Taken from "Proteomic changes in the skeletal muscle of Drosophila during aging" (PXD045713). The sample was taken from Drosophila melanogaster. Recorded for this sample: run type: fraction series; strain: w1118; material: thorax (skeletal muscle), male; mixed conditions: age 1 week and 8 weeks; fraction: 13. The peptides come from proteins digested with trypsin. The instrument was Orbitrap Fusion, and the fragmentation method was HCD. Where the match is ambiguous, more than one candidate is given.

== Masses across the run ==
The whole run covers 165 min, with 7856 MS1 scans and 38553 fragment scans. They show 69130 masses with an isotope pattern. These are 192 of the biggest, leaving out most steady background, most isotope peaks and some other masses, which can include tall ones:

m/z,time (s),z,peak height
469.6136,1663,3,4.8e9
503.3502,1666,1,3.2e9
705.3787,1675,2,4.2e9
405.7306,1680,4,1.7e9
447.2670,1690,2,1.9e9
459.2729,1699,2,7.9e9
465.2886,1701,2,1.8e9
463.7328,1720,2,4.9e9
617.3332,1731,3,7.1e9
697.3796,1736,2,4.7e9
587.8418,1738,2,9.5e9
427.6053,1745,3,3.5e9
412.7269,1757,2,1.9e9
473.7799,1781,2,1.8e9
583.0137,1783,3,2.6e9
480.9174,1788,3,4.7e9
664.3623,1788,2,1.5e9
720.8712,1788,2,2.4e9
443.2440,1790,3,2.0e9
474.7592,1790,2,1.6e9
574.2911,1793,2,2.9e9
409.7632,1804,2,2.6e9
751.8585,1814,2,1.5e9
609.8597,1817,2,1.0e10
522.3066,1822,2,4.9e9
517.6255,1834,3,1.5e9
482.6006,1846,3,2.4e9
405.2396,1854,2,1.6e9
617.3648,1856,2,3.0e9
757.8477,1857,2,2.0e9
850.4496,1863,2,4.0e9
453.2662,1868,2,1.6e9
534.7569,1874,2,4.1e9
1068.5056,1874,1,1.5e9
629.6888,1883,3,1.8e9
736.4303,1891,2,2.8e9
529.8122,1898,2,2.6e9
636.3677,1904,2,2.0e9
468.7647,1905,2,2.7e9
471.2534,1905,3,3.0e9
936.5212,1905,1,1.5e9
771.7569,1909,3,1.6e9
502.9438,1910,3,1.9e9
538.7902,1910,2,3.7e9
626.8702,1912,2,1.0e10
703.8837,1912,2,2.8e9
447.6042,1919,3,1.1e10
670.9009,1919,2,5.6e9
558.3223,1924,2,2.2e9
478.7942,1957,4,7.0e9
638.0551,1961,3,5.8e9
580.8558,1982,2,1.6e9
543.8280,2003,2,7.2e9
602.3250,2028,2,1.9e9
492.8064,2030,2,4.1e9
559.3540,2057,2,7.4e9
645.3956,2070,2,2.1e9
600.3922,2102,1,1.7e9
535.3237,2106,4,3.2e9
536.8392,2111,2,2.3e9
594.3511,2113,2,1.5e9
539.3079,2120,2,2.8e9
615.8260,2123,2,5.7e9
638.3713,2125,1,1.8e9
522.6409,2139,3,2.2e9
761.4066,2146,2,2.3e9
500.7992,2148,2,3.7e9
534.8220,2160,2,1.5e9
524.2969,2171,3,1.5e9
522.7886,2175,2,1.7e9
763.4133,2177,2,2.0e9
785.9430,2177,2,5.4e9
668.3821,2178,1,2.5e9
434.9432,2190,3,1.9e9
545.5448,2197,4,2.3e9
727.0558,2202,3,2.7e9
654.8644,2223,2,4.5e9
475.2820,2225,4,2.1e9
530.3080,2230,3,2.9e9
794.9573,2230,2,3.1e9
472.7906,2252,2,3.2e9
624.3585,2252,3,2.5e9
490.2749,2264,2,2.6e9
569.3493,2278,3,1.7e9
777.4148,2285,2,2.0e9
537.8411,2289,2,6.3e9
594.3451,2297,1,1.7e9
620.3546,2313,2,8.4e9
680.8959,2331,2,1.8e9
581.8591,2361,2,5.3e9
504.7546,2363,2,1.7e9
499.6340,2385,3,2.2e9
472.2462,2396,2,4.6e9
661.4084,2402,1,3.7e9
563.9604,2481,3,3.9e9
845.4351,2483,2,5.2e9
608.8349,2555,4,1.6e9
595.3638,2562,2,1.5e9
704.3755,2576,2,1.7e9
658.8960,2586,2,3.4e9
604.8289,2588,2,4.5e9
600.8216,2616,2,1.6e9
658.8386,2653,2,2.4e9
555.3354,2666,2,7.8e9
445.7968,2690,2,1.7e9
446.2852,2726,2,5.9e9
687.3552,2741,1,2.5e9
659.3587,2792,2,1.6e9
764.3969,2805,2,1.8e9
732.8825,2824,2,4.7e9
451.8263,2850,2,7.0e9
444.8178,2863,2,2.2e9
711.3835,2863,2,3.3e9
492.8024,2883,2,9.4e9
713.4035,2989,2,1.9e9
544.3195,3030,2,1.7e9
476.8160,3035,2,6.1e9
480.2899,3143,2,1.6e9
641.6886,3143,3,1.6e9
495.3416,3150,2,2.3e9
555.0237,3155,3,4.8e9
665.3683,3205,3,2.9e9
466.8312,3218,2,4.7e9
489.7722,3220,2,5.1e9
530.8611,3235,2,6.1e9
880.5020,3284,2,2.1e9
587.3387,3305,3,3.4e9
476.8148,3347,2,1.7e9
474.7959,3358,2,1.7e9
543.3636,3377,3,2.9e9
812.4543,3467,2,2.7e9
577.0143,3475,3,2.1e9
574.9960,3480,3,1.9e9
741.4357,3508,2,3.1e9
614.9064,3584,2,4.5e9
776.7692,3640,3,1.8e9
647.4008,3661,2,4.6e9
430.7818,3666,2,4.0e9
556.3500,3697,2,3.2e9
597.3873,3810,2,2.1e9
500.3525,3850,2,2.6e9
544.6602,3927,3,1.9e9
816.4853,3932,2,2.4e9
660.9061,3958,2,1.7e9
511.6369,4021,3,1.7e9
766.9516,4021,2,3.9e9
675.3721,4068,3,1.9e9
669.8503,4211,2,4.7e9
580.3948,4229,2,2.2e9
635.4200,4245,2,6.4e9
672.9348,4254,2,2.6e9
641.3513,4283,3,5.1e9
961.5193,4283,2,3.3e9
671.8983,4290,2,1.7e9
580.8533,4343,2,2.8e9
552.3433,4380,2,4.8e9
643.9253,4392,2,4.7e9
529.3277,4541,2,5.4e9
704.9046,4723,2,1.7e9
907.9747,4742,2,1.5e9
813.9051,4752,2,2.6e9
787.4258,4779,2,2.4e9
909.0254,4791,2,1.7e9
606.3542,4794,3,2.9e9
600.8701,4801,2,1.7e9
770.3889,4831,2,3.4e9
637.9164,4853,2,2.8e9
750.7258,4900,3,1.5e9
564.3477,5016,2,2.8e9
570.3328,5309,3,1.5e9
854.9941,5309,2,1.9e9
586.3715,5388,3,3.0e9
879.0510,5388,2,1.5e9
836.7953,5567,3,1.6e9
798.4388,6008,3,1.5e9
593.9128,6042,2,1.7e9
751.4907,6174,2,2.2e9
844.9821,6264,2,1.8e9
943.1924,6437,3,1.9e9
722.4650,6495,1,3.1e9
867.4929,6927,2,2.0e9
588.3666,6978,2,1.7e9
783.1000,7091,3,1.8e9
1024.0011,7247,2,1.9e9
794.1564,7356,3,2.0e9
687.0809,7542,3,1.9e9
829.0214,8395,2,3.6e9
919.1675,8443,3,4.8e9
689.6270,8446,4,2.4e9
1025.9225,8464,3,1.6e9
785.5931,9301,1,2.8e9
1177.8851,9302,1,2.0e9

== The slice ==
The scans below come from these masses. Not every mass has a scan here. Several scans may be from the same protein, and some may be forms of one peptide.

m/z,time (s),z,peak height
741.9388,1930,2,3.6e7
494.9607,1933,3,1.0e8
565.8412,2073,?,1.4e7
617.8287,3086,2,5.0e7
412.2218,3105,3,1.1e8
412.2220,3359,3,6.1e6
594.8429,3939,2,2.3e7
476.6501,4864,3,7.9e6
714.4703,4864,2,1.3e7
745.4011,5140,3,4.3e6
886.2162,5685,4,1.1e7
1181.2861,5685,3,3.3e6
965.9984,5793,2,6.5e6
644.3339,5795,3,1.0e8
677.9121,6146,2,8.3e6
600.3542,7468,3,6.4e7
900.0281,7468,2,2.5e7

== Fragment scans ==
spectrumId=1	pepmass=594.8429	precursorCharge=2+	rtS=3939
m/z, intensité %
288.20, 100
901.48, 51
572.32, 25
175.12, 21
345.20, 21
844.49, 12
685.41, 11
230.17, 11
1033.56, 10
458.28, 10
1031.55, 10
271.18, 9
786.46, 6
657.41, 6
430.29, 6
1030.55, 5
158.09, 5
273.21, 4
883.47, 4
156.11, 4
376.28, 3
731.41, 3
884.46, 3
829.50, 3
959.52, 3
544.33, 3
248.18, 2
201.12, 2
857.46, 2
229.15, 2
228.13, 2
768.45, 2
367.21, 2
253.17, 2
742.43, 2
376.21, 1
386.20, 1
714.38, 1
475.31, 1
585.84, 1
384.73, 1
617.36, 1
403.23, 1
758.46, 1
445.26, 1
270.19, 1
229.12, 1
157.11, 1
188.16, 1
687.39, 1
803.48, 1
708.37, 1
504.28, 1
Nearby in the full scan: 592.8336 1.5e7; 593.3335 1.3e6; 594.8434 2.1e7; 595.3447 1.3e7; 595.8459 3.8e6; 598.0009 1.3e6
Top hit: [TMT6plex]-DINLTDLR
Probability correct: 99%
Other possibilities: n/a
Peaks accounted for:
288.20,y_2
901.48,b_6
572.32,b_3
175.12,y_1
345.20,b_1
844.49,y_7
685.41,b_4
230.17,whole tag
458.28,b_2
271.18,y_2-NH3
786.46,b_5
657.41,a_4
430.29,a_2
158.09,y_1-NH3
883.47,b_6-H2O
731.41,y_6
884.46,b_6-NH3
544.33,a_3
201.12,internal DL-CO
228.13,internal IN
768.45,b_5-H2O
386.20,y_3-NH3
714.38,y_6-NH3
585.84,precursor-H2O^2
617.36,y_5
403.23,y_3
758.46,a_5
270.19,y_2-H2O
229.12,internal DL
157.11,y_1-H2O
504.28,y_4

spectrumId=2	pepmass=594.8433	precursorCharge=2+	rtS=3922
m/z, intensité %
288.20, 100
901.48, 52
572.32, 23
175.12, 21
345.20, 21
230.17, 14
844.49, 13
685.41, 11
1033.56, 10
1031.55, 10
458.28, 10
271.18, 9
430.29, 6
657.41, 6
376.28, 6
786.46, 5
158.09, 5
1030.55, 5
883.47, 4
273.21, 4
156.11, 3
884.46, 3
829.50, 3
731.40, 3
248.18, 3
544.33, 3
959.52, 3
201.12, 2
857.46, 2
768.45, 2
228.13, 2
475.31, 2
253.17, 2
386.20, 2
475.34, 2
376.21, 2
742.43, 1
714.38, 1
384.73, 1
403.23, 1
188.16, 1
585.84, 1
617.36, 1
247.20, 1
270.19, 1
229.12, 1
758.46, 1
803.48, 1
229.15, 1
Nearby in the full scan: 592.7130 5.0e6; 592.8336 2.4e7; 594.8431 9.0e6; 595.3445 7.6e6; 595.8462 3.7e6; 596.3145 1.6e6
The same precursor as scan 1 and at about the same time. The peaks in common include scan 1's b_5, b_6, y_1, y_2, y_3, y_5, y_6 and y_7.
Top hit: [TMT6plex]-DINLTDLR
Probability correct: 99%
Other possibilities: n/a
Peaks accounted for:
288.20,y_2
901.48,b_6
572.32,b_3
175.12,y_1
345.20,b_1
230.17,whole tag
844.49,y_7
685.41,b_4
458.28,b_2
271.18,y_2-NH3
430.29,a_2
657.41,a_4
786.46,b_5
158.09,y_1-NH3
883.47,b_6-H2O
884.46,b_6-NH3
731.40,y_6
544.33,a_3
201.12,internal DL-CO
768.45,b_5-H2O
228.13,internal IN
386.20,y_3-NH3
714.38,y_6-NH3
403.23,y_3
585.84,precursor-H2O^2
617.36,y_5
270.19,y_2-H2O
229.12,internal DL
758.46,a_5

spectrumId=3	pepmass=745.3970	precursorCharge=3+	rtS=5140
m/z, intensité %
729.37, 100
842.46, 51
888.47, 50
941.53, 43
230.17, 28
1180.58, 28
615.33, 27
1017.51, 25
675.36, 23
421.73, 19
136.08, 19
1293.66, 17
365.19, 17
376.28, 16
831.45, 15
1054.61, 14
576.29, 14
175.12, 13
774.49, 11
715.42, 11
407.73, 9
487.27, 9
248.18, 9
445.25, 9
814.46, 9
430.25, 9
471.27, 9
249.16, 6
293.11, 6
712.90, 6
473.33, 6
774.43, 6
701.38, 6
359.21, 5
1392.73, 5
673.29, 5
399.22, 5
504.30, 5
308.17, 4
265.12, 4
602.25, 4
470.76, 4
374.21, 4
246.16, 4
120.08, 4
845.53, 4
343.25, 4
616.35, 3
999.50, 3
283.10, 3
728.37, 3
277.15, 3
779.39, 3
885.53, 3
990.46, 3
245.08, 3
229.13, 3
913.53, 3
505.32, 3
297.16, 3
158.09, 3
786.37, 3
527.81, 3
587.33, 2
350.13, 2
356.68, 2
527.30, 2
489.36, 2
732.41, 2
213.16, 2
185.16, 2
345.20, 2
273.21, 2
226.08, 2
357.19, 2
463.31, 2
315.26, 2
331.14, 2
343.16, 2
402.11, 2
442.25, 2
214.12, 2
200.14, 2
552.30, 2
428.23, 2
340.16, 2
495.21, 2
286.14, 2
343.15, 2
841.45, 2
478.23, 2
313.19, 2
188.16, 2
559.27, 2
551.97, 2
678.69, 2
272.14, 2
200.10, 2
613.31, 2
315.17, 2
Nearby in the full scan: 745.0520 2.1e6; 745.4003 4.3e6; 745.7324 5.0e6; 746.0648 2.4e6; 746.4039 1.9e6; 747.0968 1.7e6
Top hit: [TMT6plex]-EAGQNIVIYEGGVVMAQAR
Probability correct: 99%
Other possibilities: n/a
Peaks accounted for:
729.37,b_5
842.46,b_6
888.47,y_9
941.53,b_7
230.17,whole tag
1180.58,y_11
615.33,b_4
1017.51,y_10
675.36,y_6
136.08,imm. Y
1293.66,y_12
831.45,y_8
1054.61,b_8
576.29,y_5
175.12,y_1
487.27,b_3
445.25,y_4
814.46,a_6
430.25,b_2
249.16,internal IY-CO
293.11,internal YE
774.43,y_7
701.38,a_5
359.21,b_1
1392.73,y_13
265.12,internal YE-CO
374.21,y_3
246.16,y_2
999.50,y_10-H2O
277.15,internal IY
229.13,y_2-NH3
913.53,a_7
158.09,y_1-NH3
587.33,a_4
350.13,internal YEG
213.16,internal IV
185.16,internal IV-CO
357.19,y_3-NH3
331.14,internal MAQ
343.16,internal EGGV
214.12,internal GGV
428.23,y_4-NH3
313.19,internal GGVV
559.27,y_5-NH3
200.10,internal AQ

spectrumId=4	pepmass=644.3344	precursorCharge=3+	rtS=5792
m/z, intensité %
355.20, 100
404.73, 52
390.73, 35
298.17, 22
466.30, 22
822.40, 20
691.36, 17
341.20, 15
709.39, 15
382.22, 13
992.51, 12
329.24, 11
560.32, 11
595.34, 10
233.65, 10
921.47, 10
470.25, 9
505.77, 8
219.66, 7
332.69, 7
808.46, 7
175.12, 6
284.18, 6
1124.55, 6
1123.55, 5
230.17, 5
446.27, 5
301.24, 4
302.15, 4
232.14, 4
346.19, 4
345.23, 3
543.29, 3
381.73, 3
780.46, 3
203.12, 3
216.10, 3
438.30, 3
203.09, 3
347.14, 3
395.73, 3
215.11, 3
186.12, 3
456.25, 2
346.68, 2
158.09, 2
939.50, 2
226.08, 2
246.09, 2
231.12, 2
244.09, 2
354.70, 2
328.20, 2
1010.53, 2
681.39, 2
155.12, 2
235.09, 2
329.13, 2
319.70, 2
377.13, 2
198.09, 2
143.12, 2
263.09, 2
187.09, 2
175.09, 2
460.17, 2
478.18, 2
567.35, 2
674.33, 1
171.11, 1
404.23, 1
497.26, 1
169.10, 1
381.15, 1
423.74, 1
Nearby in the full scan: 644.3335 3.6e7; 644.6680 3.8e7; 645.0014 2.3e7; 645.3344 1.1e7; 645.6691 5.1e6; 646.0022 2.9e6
Top hit: [TMT6plex]-VHENVMAVMMNTLGR
Probability correct: 99%
Other possibilities: n/a
Peaks accounted for:
355.20,b_4^2
404.73,b_5^2
298.17,b_3^2
466.30,b_2
822.40,y_7
691.36,y_6
709.39,b_4
992.51,y_9
329.24,b_1
560.32,y_5
595.34,b_3
233.65,b_2^2
921.47,y_8
470.25,b_6^2
505.77,b_7^2
808.46,b_5
175.12,y_1
1124.55,y_10 iso1
1123.55,y_10
230.17,whole tag
446.27,y_4
301.24,a_1
302.15,internal VMA
232.14,y_2
346.19,b_4-H2O^2
345.23,y_3
543.29,y_5-NH3
780.46,a_5
203.12,internal VM-CO
216.10,internal NT
438.30,a_2
203.09,internal MA
347.14,internal MNT
395.73,b_5-H2O^2
215.11,y_2-NH3
346.68,b_4-NH3^2
158.09,y_1-NH3
939.50,b_6
226.08,internal EN-H2O
246.09,internal MN
231.12,internal VM
244.09,internal EN
328.20,y_3-NH3
1010.53,b_7
681.39,a_4
235.09,internal MM-CO
329.13,internal MNT-H2O
377.13,internal MMN
198.09,internal NT-H2O
143.12,internal AV-CO
263.09,internal MM
175.09,internal MA-CO
478.18,internal MMNT
567.35,a_3
674.33,y_6-NH3
171.11,internal AV
497.26,b_7-NH3^2
381.15,internal HEN

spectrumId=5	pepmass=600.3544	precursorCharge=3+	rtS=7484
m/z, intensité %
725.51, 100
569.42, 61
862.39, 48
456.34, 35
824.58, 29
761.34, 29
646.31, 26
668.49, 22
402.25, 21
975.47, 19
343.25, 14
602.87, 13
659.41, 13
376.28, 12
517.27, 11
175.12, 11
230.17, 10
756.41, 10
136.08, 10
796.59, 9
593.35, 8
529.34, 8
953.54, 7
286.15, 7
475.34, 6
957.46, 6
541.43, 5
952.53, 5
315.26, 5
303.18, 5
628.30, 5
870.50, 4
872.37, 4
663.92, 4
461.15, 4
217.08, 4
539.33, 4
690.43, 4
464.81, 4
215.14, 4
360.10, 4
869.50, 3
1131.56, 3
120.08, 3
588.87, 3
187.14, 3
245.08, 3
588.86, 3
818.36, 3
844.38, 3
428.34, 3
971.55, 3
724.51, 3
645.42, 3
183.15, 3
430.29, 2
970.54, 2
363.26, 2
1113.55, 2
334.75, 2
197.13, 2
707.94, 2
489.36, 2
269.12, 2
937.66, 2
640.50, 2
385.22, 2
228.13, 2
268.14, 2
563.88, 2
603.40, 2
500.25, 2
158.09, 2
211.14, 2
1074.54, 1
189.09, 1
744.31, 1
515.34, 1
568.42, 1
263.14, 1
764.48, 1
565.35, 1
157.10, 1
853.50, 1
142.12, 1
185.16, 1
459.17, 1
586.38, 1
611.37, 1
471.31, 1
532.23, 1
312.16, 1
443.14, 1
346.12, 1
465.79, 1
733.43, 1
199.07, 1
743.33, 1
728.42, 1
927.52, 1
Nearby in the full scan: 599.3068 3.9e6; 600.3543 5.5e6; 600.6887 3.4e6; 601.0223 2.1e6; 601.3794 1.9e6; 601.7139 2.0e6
Top hit: [TMT6plex]-LLLVGVLTDEDVQR
Probability correct: 99%
Other possibilities: n/a
Peaks accounted for:
725.51,b_5
569.42,b_3
862.39,y_7
456.34,b_2
824.58,b_6
761.34,y_6
646.31,y_5
668.49,b_4
402.25,y_3
975.47,y_8
343.25,b_1
517.27,y_4
175.12,y_1
230.17,whole tag
796.59,a_6
286.15,y_2-NH3
957.46,y_8-H2O
541.43,a_3
315.26,a_1
303.18,y_2
628.30,y_5-H2O
461.15,internal TDED
217.08,internal TD
215.14,internal LT
360.10,internal DED
1131.56,y_10
187.14,internal LT-CO
245.08,internal DE
844.38,y_7-H2O
428.34,a_2
1113.55,y_10-H2O
197.13,internal LT-H2O
937.66,b_7
640.50,a_4
385.22,y_3-NH3
228.13,internal VQ
500.25,y_4-NH3
158.09,y_1-NH3
1074.54,y_9
189.09,internal TD-CO
744.31,y_6-NH3
157.10,internal VG
459.17,internal DEDV
346.12,internal TDE
199.07,internal TD-H2O
743.33,y_6-H2O

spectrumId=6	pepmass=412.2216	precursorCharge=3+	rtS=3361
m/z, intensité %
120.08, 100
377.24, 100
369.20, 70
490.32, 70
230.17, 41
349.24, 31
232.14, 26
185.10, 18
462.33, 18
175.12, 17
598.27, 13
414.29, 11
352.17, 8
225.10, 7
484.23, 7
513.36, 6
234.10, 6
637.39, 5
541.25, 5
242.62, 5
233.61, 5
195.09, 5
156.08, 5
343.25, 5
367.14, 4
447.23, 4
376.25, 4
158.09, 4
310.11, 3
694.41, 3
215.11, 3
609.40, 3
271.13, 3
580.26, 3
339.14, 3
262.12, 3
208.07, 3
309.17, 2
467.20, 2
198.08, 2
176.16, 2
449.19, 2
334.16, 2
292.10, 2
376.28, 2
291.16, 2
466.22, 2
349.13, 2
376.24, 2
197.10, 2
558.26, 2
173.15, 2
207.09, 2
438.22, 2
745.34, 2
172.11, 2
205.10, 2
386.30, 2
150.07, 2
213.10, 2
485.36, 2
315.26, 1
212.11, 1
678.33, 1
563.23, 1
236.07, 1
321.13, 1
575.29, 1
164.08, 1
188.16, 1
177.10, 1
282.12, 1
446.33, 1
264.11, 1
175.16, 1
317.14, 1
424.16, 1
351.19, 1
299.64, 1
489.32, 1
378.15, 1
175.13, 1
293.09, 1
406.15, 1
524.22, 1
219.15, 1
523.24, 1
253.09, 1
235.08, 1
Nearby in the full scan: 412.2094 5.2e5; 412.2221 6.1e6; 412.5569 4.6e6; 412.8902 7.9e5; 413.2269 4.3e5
Top hit: [TMT6plex]-FLFGGDHGR
Probability correct: 99%
Other possibilities: n/a
Peaks accounted for:
120.08,imm. F
377.24,b_1
369.20,y_3
490.32,b_2
230.17,whole tag
349.24,a_1
232.14,y_2
185.10,y_3^2
462.33,a_2
175.12,y_1
598.27,y_6
352.17,y_3-NH3
225.10,internal DH-CO
484.23,y_4
234.10,y_4-NH3^2
637.39,b_3
541.25,y_5
242.62,y_4^2
233.61,y_4-H2O^2
195.09,internal HG
367.14,internal GGDH
158.09,y_1-NH3
310.11,internal GDH
694.41,b_4
215.11,y_2-NH3
609.40,a_3
271.13,y_5^2
580.26,y_6-H2O
262.12,y_5-H2O^2
467.20,y_4-NH3
466.22,y_4-H2O
745.34,y_7
205.10,internal FG
177.10,internal FG-CO
351.19,y_3-H2O
299.64,y_6^2
524.22,y_5-NH3
523.24,y_5-H2O
253.09,internal DH

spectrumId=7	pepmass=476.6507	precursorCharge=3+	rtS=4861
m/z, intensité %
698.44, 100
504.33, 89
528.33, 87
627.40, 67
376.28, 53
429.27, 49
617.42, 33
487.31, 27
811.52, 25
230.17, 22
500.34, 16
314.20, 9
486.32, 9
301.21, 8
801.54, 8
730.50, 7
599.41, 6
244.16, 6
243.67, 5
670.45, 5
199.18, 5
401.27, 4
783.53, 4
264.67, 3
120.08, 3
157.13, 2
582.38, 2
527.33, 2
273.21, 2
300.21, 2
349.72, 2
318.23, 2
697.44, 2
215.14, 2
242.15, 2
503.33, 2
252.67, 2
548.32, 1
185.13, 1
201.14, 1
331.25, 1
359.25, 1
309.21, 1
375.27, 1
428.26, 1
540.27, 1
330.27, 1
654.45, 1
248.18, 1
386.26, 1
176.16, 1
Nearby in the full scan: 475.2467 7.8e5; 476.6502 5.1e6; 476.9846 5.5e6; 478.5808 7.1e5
Top hit: [TMT6plex]-AQVVALIQK[TMT6plex]
Probability correct: 99%
Other possibilities: n/a
Peaks accounted for:
698.44,b_5
504.33,y_2
528.33,b_3
627.40,b_4
376.28,y_1
429.27,b_2
617.42,y_3
487.31,y_2-NH3
811.52,b_6
230.17,whole tag
500.34,y_7^2
486.32,y_2-H2O
301.21,b_1
801.54,y_5
730.50,y_4
599.41,y_3-H2O
244.16,y_2-NH3^2
670.45,a_5
401.27,y_5^2
783.53,a_6
157.13,internal AL-CO
273.21,a_1
242.15,internal IQ
252.67,y_2^2
185.13,internal AL
359.25,y_1-NH3
309.21,y_3^2

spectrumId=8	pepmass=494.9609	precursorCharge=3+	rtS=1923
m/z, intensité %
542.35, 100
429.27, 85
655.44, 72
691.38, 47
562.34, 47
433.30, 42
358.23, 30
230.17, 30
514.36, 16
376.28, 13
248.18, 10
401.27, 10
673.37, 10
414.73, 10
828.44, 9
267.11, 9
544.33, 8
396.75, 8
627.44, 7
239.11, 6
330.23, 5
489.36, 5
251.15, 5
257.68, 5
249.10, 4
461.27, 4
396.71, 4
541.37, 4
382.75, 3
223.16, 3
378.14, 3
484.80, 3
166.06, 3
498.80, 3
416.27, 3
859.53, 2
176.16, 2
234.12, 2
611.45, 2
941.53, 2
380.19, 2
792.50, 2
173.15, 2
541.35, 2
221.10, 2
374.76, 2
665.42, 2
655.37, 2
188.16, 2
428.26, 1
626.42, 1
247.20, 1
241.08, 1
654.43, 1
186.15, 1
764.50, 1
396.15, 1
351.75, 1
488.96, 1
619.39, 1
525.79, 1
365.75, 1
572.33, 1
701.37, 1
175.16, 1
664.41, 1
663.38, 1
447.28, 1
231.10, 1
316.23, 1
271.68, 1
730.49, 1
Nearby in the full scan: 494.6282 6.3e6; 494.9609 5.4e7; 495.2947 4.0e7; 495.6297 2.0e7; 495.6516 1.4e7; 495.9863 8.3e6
Top hit: [TMT6plex]-QAILHEEGK[TMT6plex]
Probability correct: 99%
Other possibilities: n/a
Peaks accounted for:
542.35,b_3
429.27,b_2
655.44,b_4
691.38,y_4
562.34,y_3
433.30,y_2
358.23,b_1
230.17,whole tag
514.36,a_3
376.28,y_1
401.27,a_2
673.37,y_4-H2O
414.73,y_5^2
828.44,y_5
267.11,internal HE
544.33,y_3-H2O
396.75,b_5^2
627.44,a_4
239.11,internal HE-CO
330.23,a_1
251.15,internal LH
249.10,internal HE-H2O
461.27,b_6^2
223.16,internal LH-CO
378.14,internal HEE-H2O
416.27,y_2-NH3
941.53,y_6
380.19,internal LHE
792.50,b_5
764.50,a_5
396.15,internal HEE
488.96,precursor-H2O^3
525.79,b_7^2

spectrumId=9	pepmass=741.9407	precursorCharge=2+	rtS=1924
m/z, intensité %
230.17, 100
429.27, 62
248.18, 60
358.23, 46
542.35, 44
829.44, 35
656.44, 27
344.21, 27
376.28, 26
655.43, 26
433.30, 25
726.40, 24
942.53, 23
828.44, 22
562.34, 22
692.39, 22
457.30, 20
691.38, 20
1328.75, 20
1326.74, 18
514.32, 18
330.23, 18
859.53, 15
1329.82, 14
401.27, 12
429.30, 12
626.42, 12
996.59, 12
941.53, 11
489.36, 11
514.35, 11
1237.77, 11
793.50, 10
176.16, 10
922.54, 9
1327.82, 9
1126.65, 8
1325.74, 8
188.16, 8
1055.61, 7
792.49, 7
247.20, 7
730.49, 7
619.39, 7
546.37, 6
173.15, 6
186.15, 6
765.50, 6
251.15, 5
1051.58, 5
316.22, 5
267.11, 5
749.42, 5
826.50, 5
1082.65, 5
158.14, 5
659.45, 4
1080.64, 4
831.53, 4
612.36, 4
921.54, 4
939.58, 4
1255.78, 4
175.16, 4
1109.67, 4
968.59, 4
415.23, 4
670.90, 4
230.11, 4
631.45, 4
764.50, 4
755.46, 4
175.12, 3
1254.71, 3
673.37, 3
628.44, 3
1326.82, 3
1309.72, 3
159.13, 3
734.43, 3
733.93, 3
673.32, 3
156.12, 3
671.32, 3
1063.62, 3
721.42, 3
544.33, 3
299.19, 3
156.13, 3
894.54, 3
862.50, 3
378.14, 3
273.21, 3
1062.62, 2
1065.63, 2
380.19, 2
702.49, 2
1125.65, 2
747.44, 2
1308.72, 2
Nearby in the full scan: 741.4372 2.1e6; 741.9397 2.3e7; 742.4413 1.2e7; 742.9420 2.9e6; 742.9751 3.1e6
Same neutral mass as scan 8, at another charge and at about the same time. Recurring here: scan 8's b_4, b_5, y_1, y_2, y_3, y_4, y_5 and y_6.
Top hit: [TMT6plex]-QAILHEEGK[TMT6plex]
Probability correct: 99%
Other possibilities: n/a
Peaks accounted for:
230.17,whole tag
429.27,b_2
358.23,b_1
542.35,b_3
376.28,y_1
655.43,b_4
433.30,y_2
828.44,y_5
562.34,y_3
691.38,y_4
330.23,a_1
401.27,a_2
941.53,y_6
514.35,a_3
792.49,b_5
921.54,b_6
764.50,a_5
673.37,y_4-H2O
544.33,y_3-H2O
380.19,internal LHE
1125.65,y_8

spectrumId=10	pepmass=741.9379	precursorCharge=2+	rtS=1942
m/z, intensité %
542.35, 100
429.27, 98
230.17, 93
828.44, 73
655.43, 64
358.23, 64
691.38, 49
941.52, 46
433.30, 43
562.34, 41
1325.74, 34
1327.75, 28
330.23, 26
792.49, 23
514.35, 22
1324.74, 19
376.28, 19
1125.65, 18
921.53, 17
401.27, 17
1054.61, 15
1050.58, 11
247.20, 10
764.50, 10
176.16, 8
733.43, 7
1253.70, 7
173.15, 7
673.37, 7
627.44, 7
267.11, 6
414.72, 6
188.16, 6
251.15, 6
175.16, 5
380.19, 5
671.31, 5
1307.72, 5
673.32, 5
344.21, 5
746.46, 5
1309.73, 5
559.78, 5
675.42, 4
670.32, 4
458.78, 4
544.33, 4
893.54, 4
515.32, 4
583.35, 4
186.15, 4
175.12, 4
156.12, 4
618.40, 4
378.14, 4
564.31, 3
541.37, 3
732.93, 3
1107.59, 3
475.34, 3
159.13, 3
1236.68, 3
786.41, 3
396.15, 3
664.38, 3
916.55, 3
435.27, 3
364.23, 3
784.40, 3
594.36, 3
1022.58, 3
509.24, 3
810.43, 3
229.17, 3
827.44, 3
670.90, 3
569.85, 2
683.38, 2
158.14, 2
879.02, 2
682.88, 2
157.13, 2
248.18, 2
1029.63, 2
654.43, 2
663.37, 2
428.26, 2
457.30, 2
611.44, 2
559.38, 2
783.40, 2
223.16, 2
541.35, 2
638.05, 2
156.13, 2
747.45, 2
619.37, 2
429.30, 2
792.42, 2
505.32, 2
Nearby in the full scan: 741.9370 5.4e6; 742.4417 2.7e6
The same neutral mass as scan 8, in a different charge state and at about the same time. Recurring here: that scan's b_5, y_1, y_2, y_3, y_4, y_5, y_5^2 and y_6.
Top hit: [TMT6plex]-QAILHEEGK[TMT6plex]
Probability correct: 99%
Other possibilities: n/a
Peaks accounted for:
542.35,b_3
429.27,b_2
230.17,whole tag
828.44,y_5
655.43,b_4
358.23,b_1
691.38,y_4
941.52,y_6
433.30,y_2
562.34,y_3
330.23,a_1
792.49,b_5
514.35,a_3
376.28,y_1
1125.65,y_8
921.53,b_6
401.27,a_2
1054.61,y_7
1050.58,b_7
764.50,a_5
733.43,precursor-NH3^2
673.37,y_4-H2O
627.44,a_4
267.11,internal HE
414.72,y_5^2
251.15,internal LH
380.19,internal LHE
544.33,y_3-H2O
893.54,a_6
378.14,internal HEE-H2O
732.93,precursor-H2O^2
1107.59,b_8
396.15,internal HEE
435.27,internal AILH
364.23,internal ILH
1022.58,a_7
509.24,internal LHEE
810.43,y_5-H2O
223.16,internal LH-CO

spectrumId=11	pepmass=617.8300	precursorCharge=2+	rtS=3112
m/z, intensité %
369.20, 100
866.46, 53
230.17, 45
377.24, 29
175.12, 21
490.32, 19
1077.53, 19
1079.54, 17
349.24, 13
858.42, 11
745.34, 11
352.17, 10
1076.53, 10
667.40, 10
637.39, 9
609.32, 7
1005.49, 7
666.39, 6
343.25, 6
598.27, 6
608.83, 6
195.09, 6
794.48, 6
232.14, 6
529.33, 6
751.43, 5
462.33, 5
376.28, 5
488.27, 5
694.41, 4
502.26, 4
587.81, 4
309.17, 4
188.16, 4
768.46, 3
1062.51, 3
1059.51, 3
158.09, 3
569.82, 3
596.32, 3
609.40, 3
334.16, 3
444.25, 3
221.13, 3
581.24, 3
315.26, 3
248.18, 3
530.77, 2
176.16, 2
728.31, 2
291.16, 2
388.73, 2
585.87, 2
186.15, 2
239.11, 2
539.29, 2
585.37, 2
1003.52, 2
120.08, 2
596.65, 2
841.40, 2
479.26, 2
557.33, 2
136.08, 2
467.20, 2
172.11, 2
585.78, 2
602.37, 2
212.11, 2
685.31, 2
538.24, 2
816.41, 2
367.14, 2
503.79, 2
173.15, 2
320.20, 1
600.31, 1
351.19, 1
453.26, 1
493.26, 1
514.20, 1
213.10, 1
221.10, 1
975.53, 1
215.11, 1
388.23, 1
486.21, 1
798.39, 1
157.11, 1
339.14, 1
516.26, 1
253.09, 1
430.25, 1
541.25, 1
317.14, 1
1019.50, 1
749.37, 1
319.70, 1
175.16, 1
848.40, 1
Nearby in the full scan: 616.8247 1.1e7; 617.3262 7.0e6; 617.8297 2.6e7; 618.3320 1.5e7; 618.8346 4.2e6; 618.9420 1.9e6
The same neutral mass as scan 6, in a different charge state, but 4 min earlier. The peaks in common include that scan's b_3, b_4, y_1, y_2, y_3, y_5, y_6 and y_7.
Top hit: [TMT6plex]-FLFGGDHGR
Probability correct: 99%
Other possibilities: n/a
Peaks accounted for:
369.20,y_3
866.46,b_6
230.17,whole tag
377.24,b_1
175.12,y_1
490.32,b_2
349.24,a_1
858.42,y_8
745.34,y_7
352.17,y_3-NH3
637.39,b_3
609.32,precursor-NH3^2
598.27,y_6
608.83,precursor-H2O^2
195.09,internal HG
232.14,y_2
751.43,b_5
462.33,a_2
694.41,b_4
502.26,b_7^2
158.09,y_1-NH3
609.40,a_3
581.24,y_6-NH3
530.77,b_8^2
728.31,y_7-NH3
1003.52,b_7
120.08,imm. F
841.40,y_8-NH3
467.20,y_4-NH3
367.14,internal GGDH
351.19,y_3-H2O
493.26,b_7-H2O^2
975.53,a_7
215.11,y_2-NH3
157.11,y_1-H2O
253.09,internal DH
541.25,y_5

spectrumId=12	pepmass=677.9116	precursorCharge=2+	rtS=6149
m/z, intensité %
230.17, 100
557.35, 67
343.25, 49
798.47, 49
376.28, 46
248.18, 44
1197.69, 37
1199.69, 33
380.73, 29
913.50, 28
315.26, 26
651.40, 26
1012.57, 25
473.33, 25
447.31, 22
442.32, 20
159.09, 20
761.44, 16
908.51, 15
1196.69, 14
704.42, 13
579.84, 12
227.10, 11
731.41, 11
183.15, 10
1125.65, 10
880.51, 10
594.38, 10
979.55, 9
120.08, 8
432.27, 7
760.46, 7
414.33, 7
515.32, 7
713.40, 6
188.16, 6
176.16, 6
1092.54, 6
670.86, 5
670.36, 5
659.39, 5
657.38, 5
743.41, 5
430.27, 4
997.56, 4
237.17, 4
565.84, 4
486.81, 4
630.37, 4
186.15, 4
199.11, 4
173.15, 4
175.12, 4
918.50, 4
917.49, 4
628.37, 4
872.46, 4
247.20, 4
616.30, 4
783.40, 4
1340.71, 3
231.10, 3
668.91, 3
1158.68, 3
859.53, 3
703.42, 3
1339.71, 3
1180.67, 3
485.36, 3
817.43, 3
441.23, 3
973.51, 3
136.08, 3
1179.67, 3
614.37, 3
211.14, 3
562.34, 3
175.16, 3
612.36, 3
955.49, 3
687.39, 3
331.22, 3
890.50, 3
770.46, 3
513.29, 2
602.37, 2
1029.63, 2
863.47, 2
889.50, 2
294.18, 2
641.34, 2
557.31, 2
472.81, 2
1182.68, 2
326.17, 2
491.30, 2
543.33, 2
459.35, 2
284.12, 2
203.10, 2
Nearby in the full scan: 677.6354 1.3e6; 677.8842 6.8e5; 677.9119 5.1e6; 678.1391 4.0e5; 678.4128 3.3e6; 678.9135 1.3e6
Top hit: [TMT6plex]-LVDFGFAK[TMT6plex]
Probability correct: 80%
Other possibilities: [TMT6plex]-IVDFGFAK[TMT6plex], probability 15%
Peaks accounted for, assuming the first:
230.17,whole tag
557.35,b_3
343.25,b_1
798.47,y_5
376.28,y_1
913.50,y_6
315.26,a_1
651.40,y_4
1012.57,y_7
447.31,y_2
442.32,b_2
761.44,b_5
908.51,b_6
704.42,b_4
880.51,a_6
594.38,y_3
979.55,b_7
120.08,imm. F
414.33,a_2
668.91,precursor-H2O^2
890.50,b_6-H2O

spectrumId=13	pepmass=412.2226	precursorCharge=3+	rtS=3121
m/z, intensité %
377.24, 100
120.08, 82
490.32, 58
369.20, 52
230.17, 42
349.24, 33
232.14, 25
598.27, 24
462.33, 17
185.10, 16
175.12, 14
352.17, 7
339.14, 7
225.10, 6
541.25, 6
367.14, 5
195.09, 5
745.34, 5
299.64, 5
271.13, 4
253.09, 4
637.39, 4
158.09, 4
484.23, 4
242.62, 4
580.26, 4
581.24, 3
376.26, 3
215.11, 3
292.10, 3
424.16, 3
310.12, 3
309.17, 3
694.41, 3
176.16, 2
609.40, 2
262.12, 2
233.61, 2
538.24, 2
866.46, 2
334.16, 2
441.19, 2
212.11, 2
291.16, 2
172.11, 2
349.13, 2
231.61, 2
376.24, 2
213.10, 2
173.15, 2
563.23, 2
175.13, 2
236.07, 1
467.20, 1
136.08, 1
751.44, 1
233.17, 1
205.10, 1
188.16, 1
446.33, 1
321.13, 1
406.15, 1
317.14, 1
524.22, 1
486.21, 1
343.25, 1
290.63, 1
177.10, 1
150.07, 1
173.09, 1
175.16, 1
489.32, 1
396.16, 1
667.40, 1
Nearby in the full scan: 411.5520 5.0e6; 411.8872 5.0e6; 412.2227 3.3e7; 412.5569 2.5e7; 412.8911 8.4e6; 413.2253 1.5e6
The same neutral mass as scan 11, in a different charge state and at about the same time. The peaks in common include scan 11's b_5, b_6, y_1, y_2, y_3, y_5, y_6 and y_7.
Top hit: [TMT6plex]-FLFGGDHGR
Probability correct: 99%
Other possibilities: n/a
Peaks accounted for:
377.24,b_1
120.08,imm. F
490.32,b_2
369.20,y_3
230.17,whole tag
349.24,a_1
232.14,y_2
598.27,y_6
462.33,a_2
185.10,y_3^2
175.12,y_1
352.17,y_3-NH3
225.10,internal DH-CO
541.25,y_5
367.14,internal GGDH
195.09,internal HG
745.34,y_7
299.64,y_6^2
271.13,y_5^2
253.09,internal DH
637.39,b_3
158.09,y_1-NH3
484.23,y_4
242.62,y_4^2
580.26,y_6-H2O
581.24,y_6-NH3
215.11,y_2-NH3
310.12,internal GDH
694.41,b_4
609.40,a_3
262.12,y_5-H2O^2
233.61,y_4-H2O^2
866.46,b_6
467.20,y_4-NH3
751.44,b_5
205.10,internal FG
524.22,y_5-NH3
290.63,y_6-H2O^2
177.10,internal FG-CO

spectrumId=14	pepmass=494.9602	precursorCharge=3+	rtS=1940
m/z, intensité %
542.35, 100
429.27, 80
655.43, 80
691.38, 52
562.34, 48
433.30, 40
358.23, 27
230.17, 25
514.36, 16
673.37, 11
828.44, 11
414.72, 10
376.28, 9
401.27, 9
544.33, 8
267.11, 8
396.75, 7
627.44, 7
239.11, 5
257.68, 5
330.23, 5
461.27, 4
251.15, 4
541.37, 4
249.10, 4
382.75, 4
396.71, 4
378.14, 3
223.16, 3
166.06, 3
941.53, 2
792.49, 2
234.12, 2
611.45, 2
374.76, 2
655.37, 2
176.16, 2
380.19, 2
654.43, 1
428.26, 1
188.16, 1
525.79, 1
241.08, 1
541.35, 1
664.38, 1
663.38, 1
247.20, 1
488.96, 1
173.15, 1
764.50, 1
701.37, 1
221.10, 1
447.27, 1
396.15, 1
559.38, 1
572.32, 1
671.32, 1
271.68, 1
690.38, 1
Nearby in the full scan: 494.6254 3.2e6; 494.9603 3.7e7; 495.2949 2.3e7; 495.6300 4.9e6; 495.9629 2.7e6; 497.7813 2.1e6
Same precursor as scan 8 and at about the same time. Recurring here: that scan's b_7^2, y_1, y_2, y_3, y_4, y_5, y_5^2 and y_6.
Top hit: [TMT6plex]-QAILHEEGK[TMT6plex]
Probability correct: 99%
Other possibilities: n/a
Peaks accounted for:
542.35,b_3
429.27,b_2
655.43,b_4
691.38,y_4
562.34,y_3
433.30,y_2
358.23,b_1
230.17,whole tag
514.36,a_3
673.37,y_4-H2O
828.44,y_5
414.72,y_5^2
376.28,y_1
401.27,a_2
544.33,y_3-H2O
267.11,internal HE
396.75,b_5^2
627.44,a_4
239.11,internal HE-CO
330.23,a_1
461.27,b_6^2
251.15,internal LH
249.10,internal HE-H2O
378.14,internal HEE-H2O
223.16,internal LH-CO
941.53,y_6
792.49,b_5
380.19,internal LHE
525.79,b_7^2
488.96,precursor-H2O^3
764.50,a_5
396.15,internal HEE

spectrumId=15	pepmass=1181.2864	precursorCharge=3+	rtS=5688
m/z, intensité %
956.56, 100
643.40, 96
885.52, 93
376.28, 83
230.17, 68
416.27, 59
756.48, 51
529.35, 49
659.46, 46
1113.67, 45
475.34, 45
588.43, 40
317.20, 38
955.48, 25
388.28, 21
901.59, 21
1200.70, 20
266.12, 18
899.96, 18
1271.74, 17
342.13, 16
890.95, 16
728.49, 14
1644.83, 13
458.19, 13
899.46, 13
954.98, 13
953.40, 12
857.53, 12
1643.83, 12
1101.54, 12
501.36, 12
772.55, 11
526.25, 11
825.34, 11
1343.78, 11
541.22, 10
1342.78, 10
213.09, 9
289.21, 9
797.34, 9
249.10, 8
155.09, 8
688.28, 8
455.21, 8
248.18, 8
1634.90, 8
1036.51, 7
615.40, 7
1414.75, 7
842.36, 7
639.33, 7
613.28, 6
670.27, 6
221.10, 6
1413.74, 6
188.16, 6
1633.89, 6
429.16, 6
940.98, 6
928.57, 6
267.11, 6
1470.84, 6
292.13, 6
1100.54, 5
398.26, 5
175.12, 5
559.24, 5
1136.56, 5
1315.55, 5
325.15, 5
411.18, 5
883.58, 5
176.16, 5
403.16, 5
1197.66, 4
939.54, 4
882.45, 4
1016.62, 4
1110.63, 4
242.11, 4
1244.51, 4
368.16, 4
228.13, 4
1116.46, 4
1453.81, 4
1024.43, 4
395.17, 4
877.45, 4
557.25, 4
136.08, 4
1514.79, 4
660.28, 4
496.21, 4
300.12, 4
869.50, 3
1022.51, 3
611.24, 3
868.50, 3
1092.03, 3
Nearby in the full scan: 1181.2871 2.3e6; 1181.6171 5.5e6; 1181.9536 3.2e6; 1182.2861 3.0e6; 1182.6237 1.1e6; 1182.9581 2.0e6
Top hit: [TMT6plex]-SVINIEAPGSTDTEHQYQAASPDEIALVK[TMT6plex]
Probability correct: 99%
Other possibilities: n/a
Peaks accounted for:
956.56,b_7
643.40,b_4
885.52,b_6
376.28,y_1
230.17,whole tag
416.27,b_2
756.48,b_5
529.35,b_3
659.46,y_4
1113.67,y_8
475.34,y_2
588.43,y_3
317.20,b_1
955.48,b_16^2 iso1
388.28,a_2
901.59,y_6
1200.70,y_9
266.12,internal HQ
1271.74,y_10
342.13,internal PDE
890.95,b_15^2
728.49,a_5
1644.83,b_14 iso1
458.19,internal PGSTD
954.98,b_16^2
857.53,a_6
1643.83,b_14
501.36,a_3
772.55,y_5
526.25,internal PDEIA
1343.78,y_11 iso1
1342.78,y_11
213.09,internal PD
289.21,a_1
249.10,internal EH-H2O
455.21,internal PDEI
1634.90,y_13 iso1
1036.51,b_17^2
615.40,a_4
1414.75,b_12 iso1
639.33,internal PDEIAL
1413.74,b_12
1633.89,y_13
429.16,internal SPDE
928.57,a_7
267.11,internal EH
1470.84,y_12
292.13,internal QY
1100.54,b_18^2
398.26,b_2-H2O
559.24,internal PGSTDT
883.58,y_6-H2O
1197.66,b_10
939.54,b_7-NH3
1016.62,y_7
1110.63,b_9
242.11,internal PGS
368.16,internal TEH
228.13,internal IN
1453.81,y_12-NH3
395.17,internal EHQ
557.25,internal HQYQ
136.08,imm. Y
1514.79,b_13
496.21,internal TEHQ
300.12,internal SPD
869.50,b_6-NH3 iso1
868.50,b_6-NH3
1092.03,b_18-NH3^2

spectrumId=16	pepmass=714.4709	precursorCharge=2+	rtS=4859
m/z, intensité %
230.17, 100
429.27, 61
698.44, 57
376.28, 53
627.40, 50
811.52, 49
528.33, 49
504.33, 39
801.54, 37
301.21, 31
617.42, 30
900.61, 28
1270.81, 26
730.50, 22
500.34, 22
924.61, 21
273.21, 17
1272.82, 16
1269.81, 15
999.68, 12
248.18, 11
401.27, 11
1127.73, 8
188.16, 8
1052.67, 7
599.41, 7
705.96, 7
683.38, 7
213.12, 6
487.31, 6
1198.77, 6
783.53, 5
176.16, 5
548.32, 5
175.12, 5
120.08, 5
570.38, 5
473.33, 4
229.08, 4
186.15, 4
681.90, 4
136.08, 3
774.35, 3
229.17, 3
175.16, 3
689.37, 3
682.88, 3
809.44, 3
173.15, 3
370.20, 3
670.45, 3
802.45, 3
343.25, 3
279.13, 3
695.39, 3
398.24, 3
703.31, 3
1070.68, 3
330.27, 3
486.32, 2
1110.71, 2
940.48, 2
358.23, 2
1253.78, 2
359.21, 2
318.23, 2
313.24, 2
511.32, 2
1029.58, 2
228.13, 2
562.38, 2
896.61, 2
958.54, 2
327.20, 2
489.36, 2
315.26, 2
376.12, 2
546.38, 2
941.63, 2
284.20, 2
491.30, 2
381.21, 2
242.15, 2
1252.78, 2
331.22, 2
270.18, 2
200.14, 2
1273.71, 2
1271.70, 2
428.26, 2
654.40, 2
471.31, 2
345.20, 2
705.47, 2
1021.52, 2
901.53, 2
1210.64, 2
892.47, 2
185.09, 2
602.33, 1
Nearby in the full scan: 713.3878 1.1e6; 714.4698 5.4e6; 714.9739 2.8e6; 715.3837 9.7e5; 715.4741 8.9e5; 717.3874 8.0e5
The same neutral mass as scan 7, at another charge and at about the same time. The peaks in common include that scan's b_6, y_1, y_2, y_3, y_4, y_5, y_5^2 and y_7^2.
Top hit: [TMT6plex]-AQVVALIQK[TMT6plex]
Probability correct: 99%
Other possibilities: n/a
Peaks accounted for:
230.17,whole tag
429.27,b_2
698.44,b_5
376.28,y_1
627.40,b_4
811.52,b_6
528.33,b_3
504.33,y_2
801.54,y_5
301.21,b_1
617.42,y_3
900.61,y_6
730.50,y_4
500.34,y_7^2
924.61,b_7
273.21,a_1
999.68,y_7
401.27,y_5^2
1127.73,y_8
1052.67,b_8
599.41,y_3-H2O
705.96,precursor-NH3^2
487.31,y_2-NH3
783.53,a_6
670.45,a_5
398.24,internal QVVA
486.32,y_2-H2O
1110.71,y_8-NH3
228.13,internal QV
896.61,a_7
327.20,internal QVV
284.20,internal VAL
242.15,internal IQ
270.18,internal VVA
200.14,internal QV-CO
705.47,precursor-H2O^2

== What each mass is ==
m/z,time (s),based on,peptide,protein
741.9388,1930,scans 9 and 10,[TMT6plex]-QAILHEEGK[TMT6plex],RyR
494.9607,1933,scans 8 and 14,[TMT6plex]-QAILHEEGK[TMT6plex],RyR
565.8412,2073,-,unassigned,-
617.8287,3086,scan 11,[TMT6plex]-FLFGGDHGR,RyR
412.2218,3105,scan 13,[TMT6plex]-FLFGGDHGR,RyR
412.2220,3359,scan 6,[TMT6plex]-FLFGGDHGR,RyR
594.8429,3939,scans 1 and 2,[TMT6plex]-DINLTDLR,for
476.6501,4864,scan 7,[TMT6plex]-AQVVALIQK[TMT6plex],Phospholipid-transporting ATPase (Q9VK06)
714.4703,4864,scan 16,[TMT6plex]-AQVVALIQK[TMT6plex],Phospholipid-transporting ATPase (Q9VK06)
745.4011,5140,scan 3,[TMT6plex]-EAGQNIVIYEGGVVMAQAR,RyR
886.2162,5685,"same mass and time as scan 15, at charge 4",[TMT6plex]-SVINIEAPGSTDTEHQYQAASPDEIALVK[TMT6plex],Phospholipid-transporting ATPase (Q9VK06)
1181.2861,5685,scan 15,[TMT6plex]-SVINIEAPGSTDTEHQYQAASPDEIALVK[TMT6plex],Phospholipid-transporting ATPase (Q9VK06)
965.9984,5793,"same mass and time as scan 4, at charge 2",[TMT6plex]-VHENVMAVMMNTLGR,RyR
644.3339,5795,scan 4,[TMT6plex]-VHENVMAVMMNTLGR,RyR
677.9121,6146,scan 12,[TMT6plex]-LVDFGFAK[TMT6plex] (I or L uncertain),for (or a close relative)
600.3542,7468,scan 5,[TMT6plex]-LLLVGVLTDEDVQR,RyR
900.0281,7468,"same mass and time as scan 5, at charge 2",[TMT6plex]-LLLVGVLTDEDVQR,RyR

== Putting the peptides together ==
- Scans 1, 2 and 12: 2 peptides of cGMP-dependent protein kinase, isozyme 2 forms cD4/T1/T3A/T3B (for, Q03043). These scans cover residues 771-778 and 917-924 of its 1088 residues. 1 of the peptides could also come from a close relative.
- Scans 3, 4, 5, 6, 8, 9, 10, 11, 13 and 14: 5 peptides of Ryanodine receptor (RyR, Q24498). These scans cover residues 238-256, 376-384, 796-804, 1949-1962 and 2270-2284 of its 5127 residues.
- Scans 7, 15 and 16: 2 peptides of Phospholipid-transporting ATPase (CG6263, Q9VK06). These scans cover residues 684-712 and 976-984 of its 1256 residues.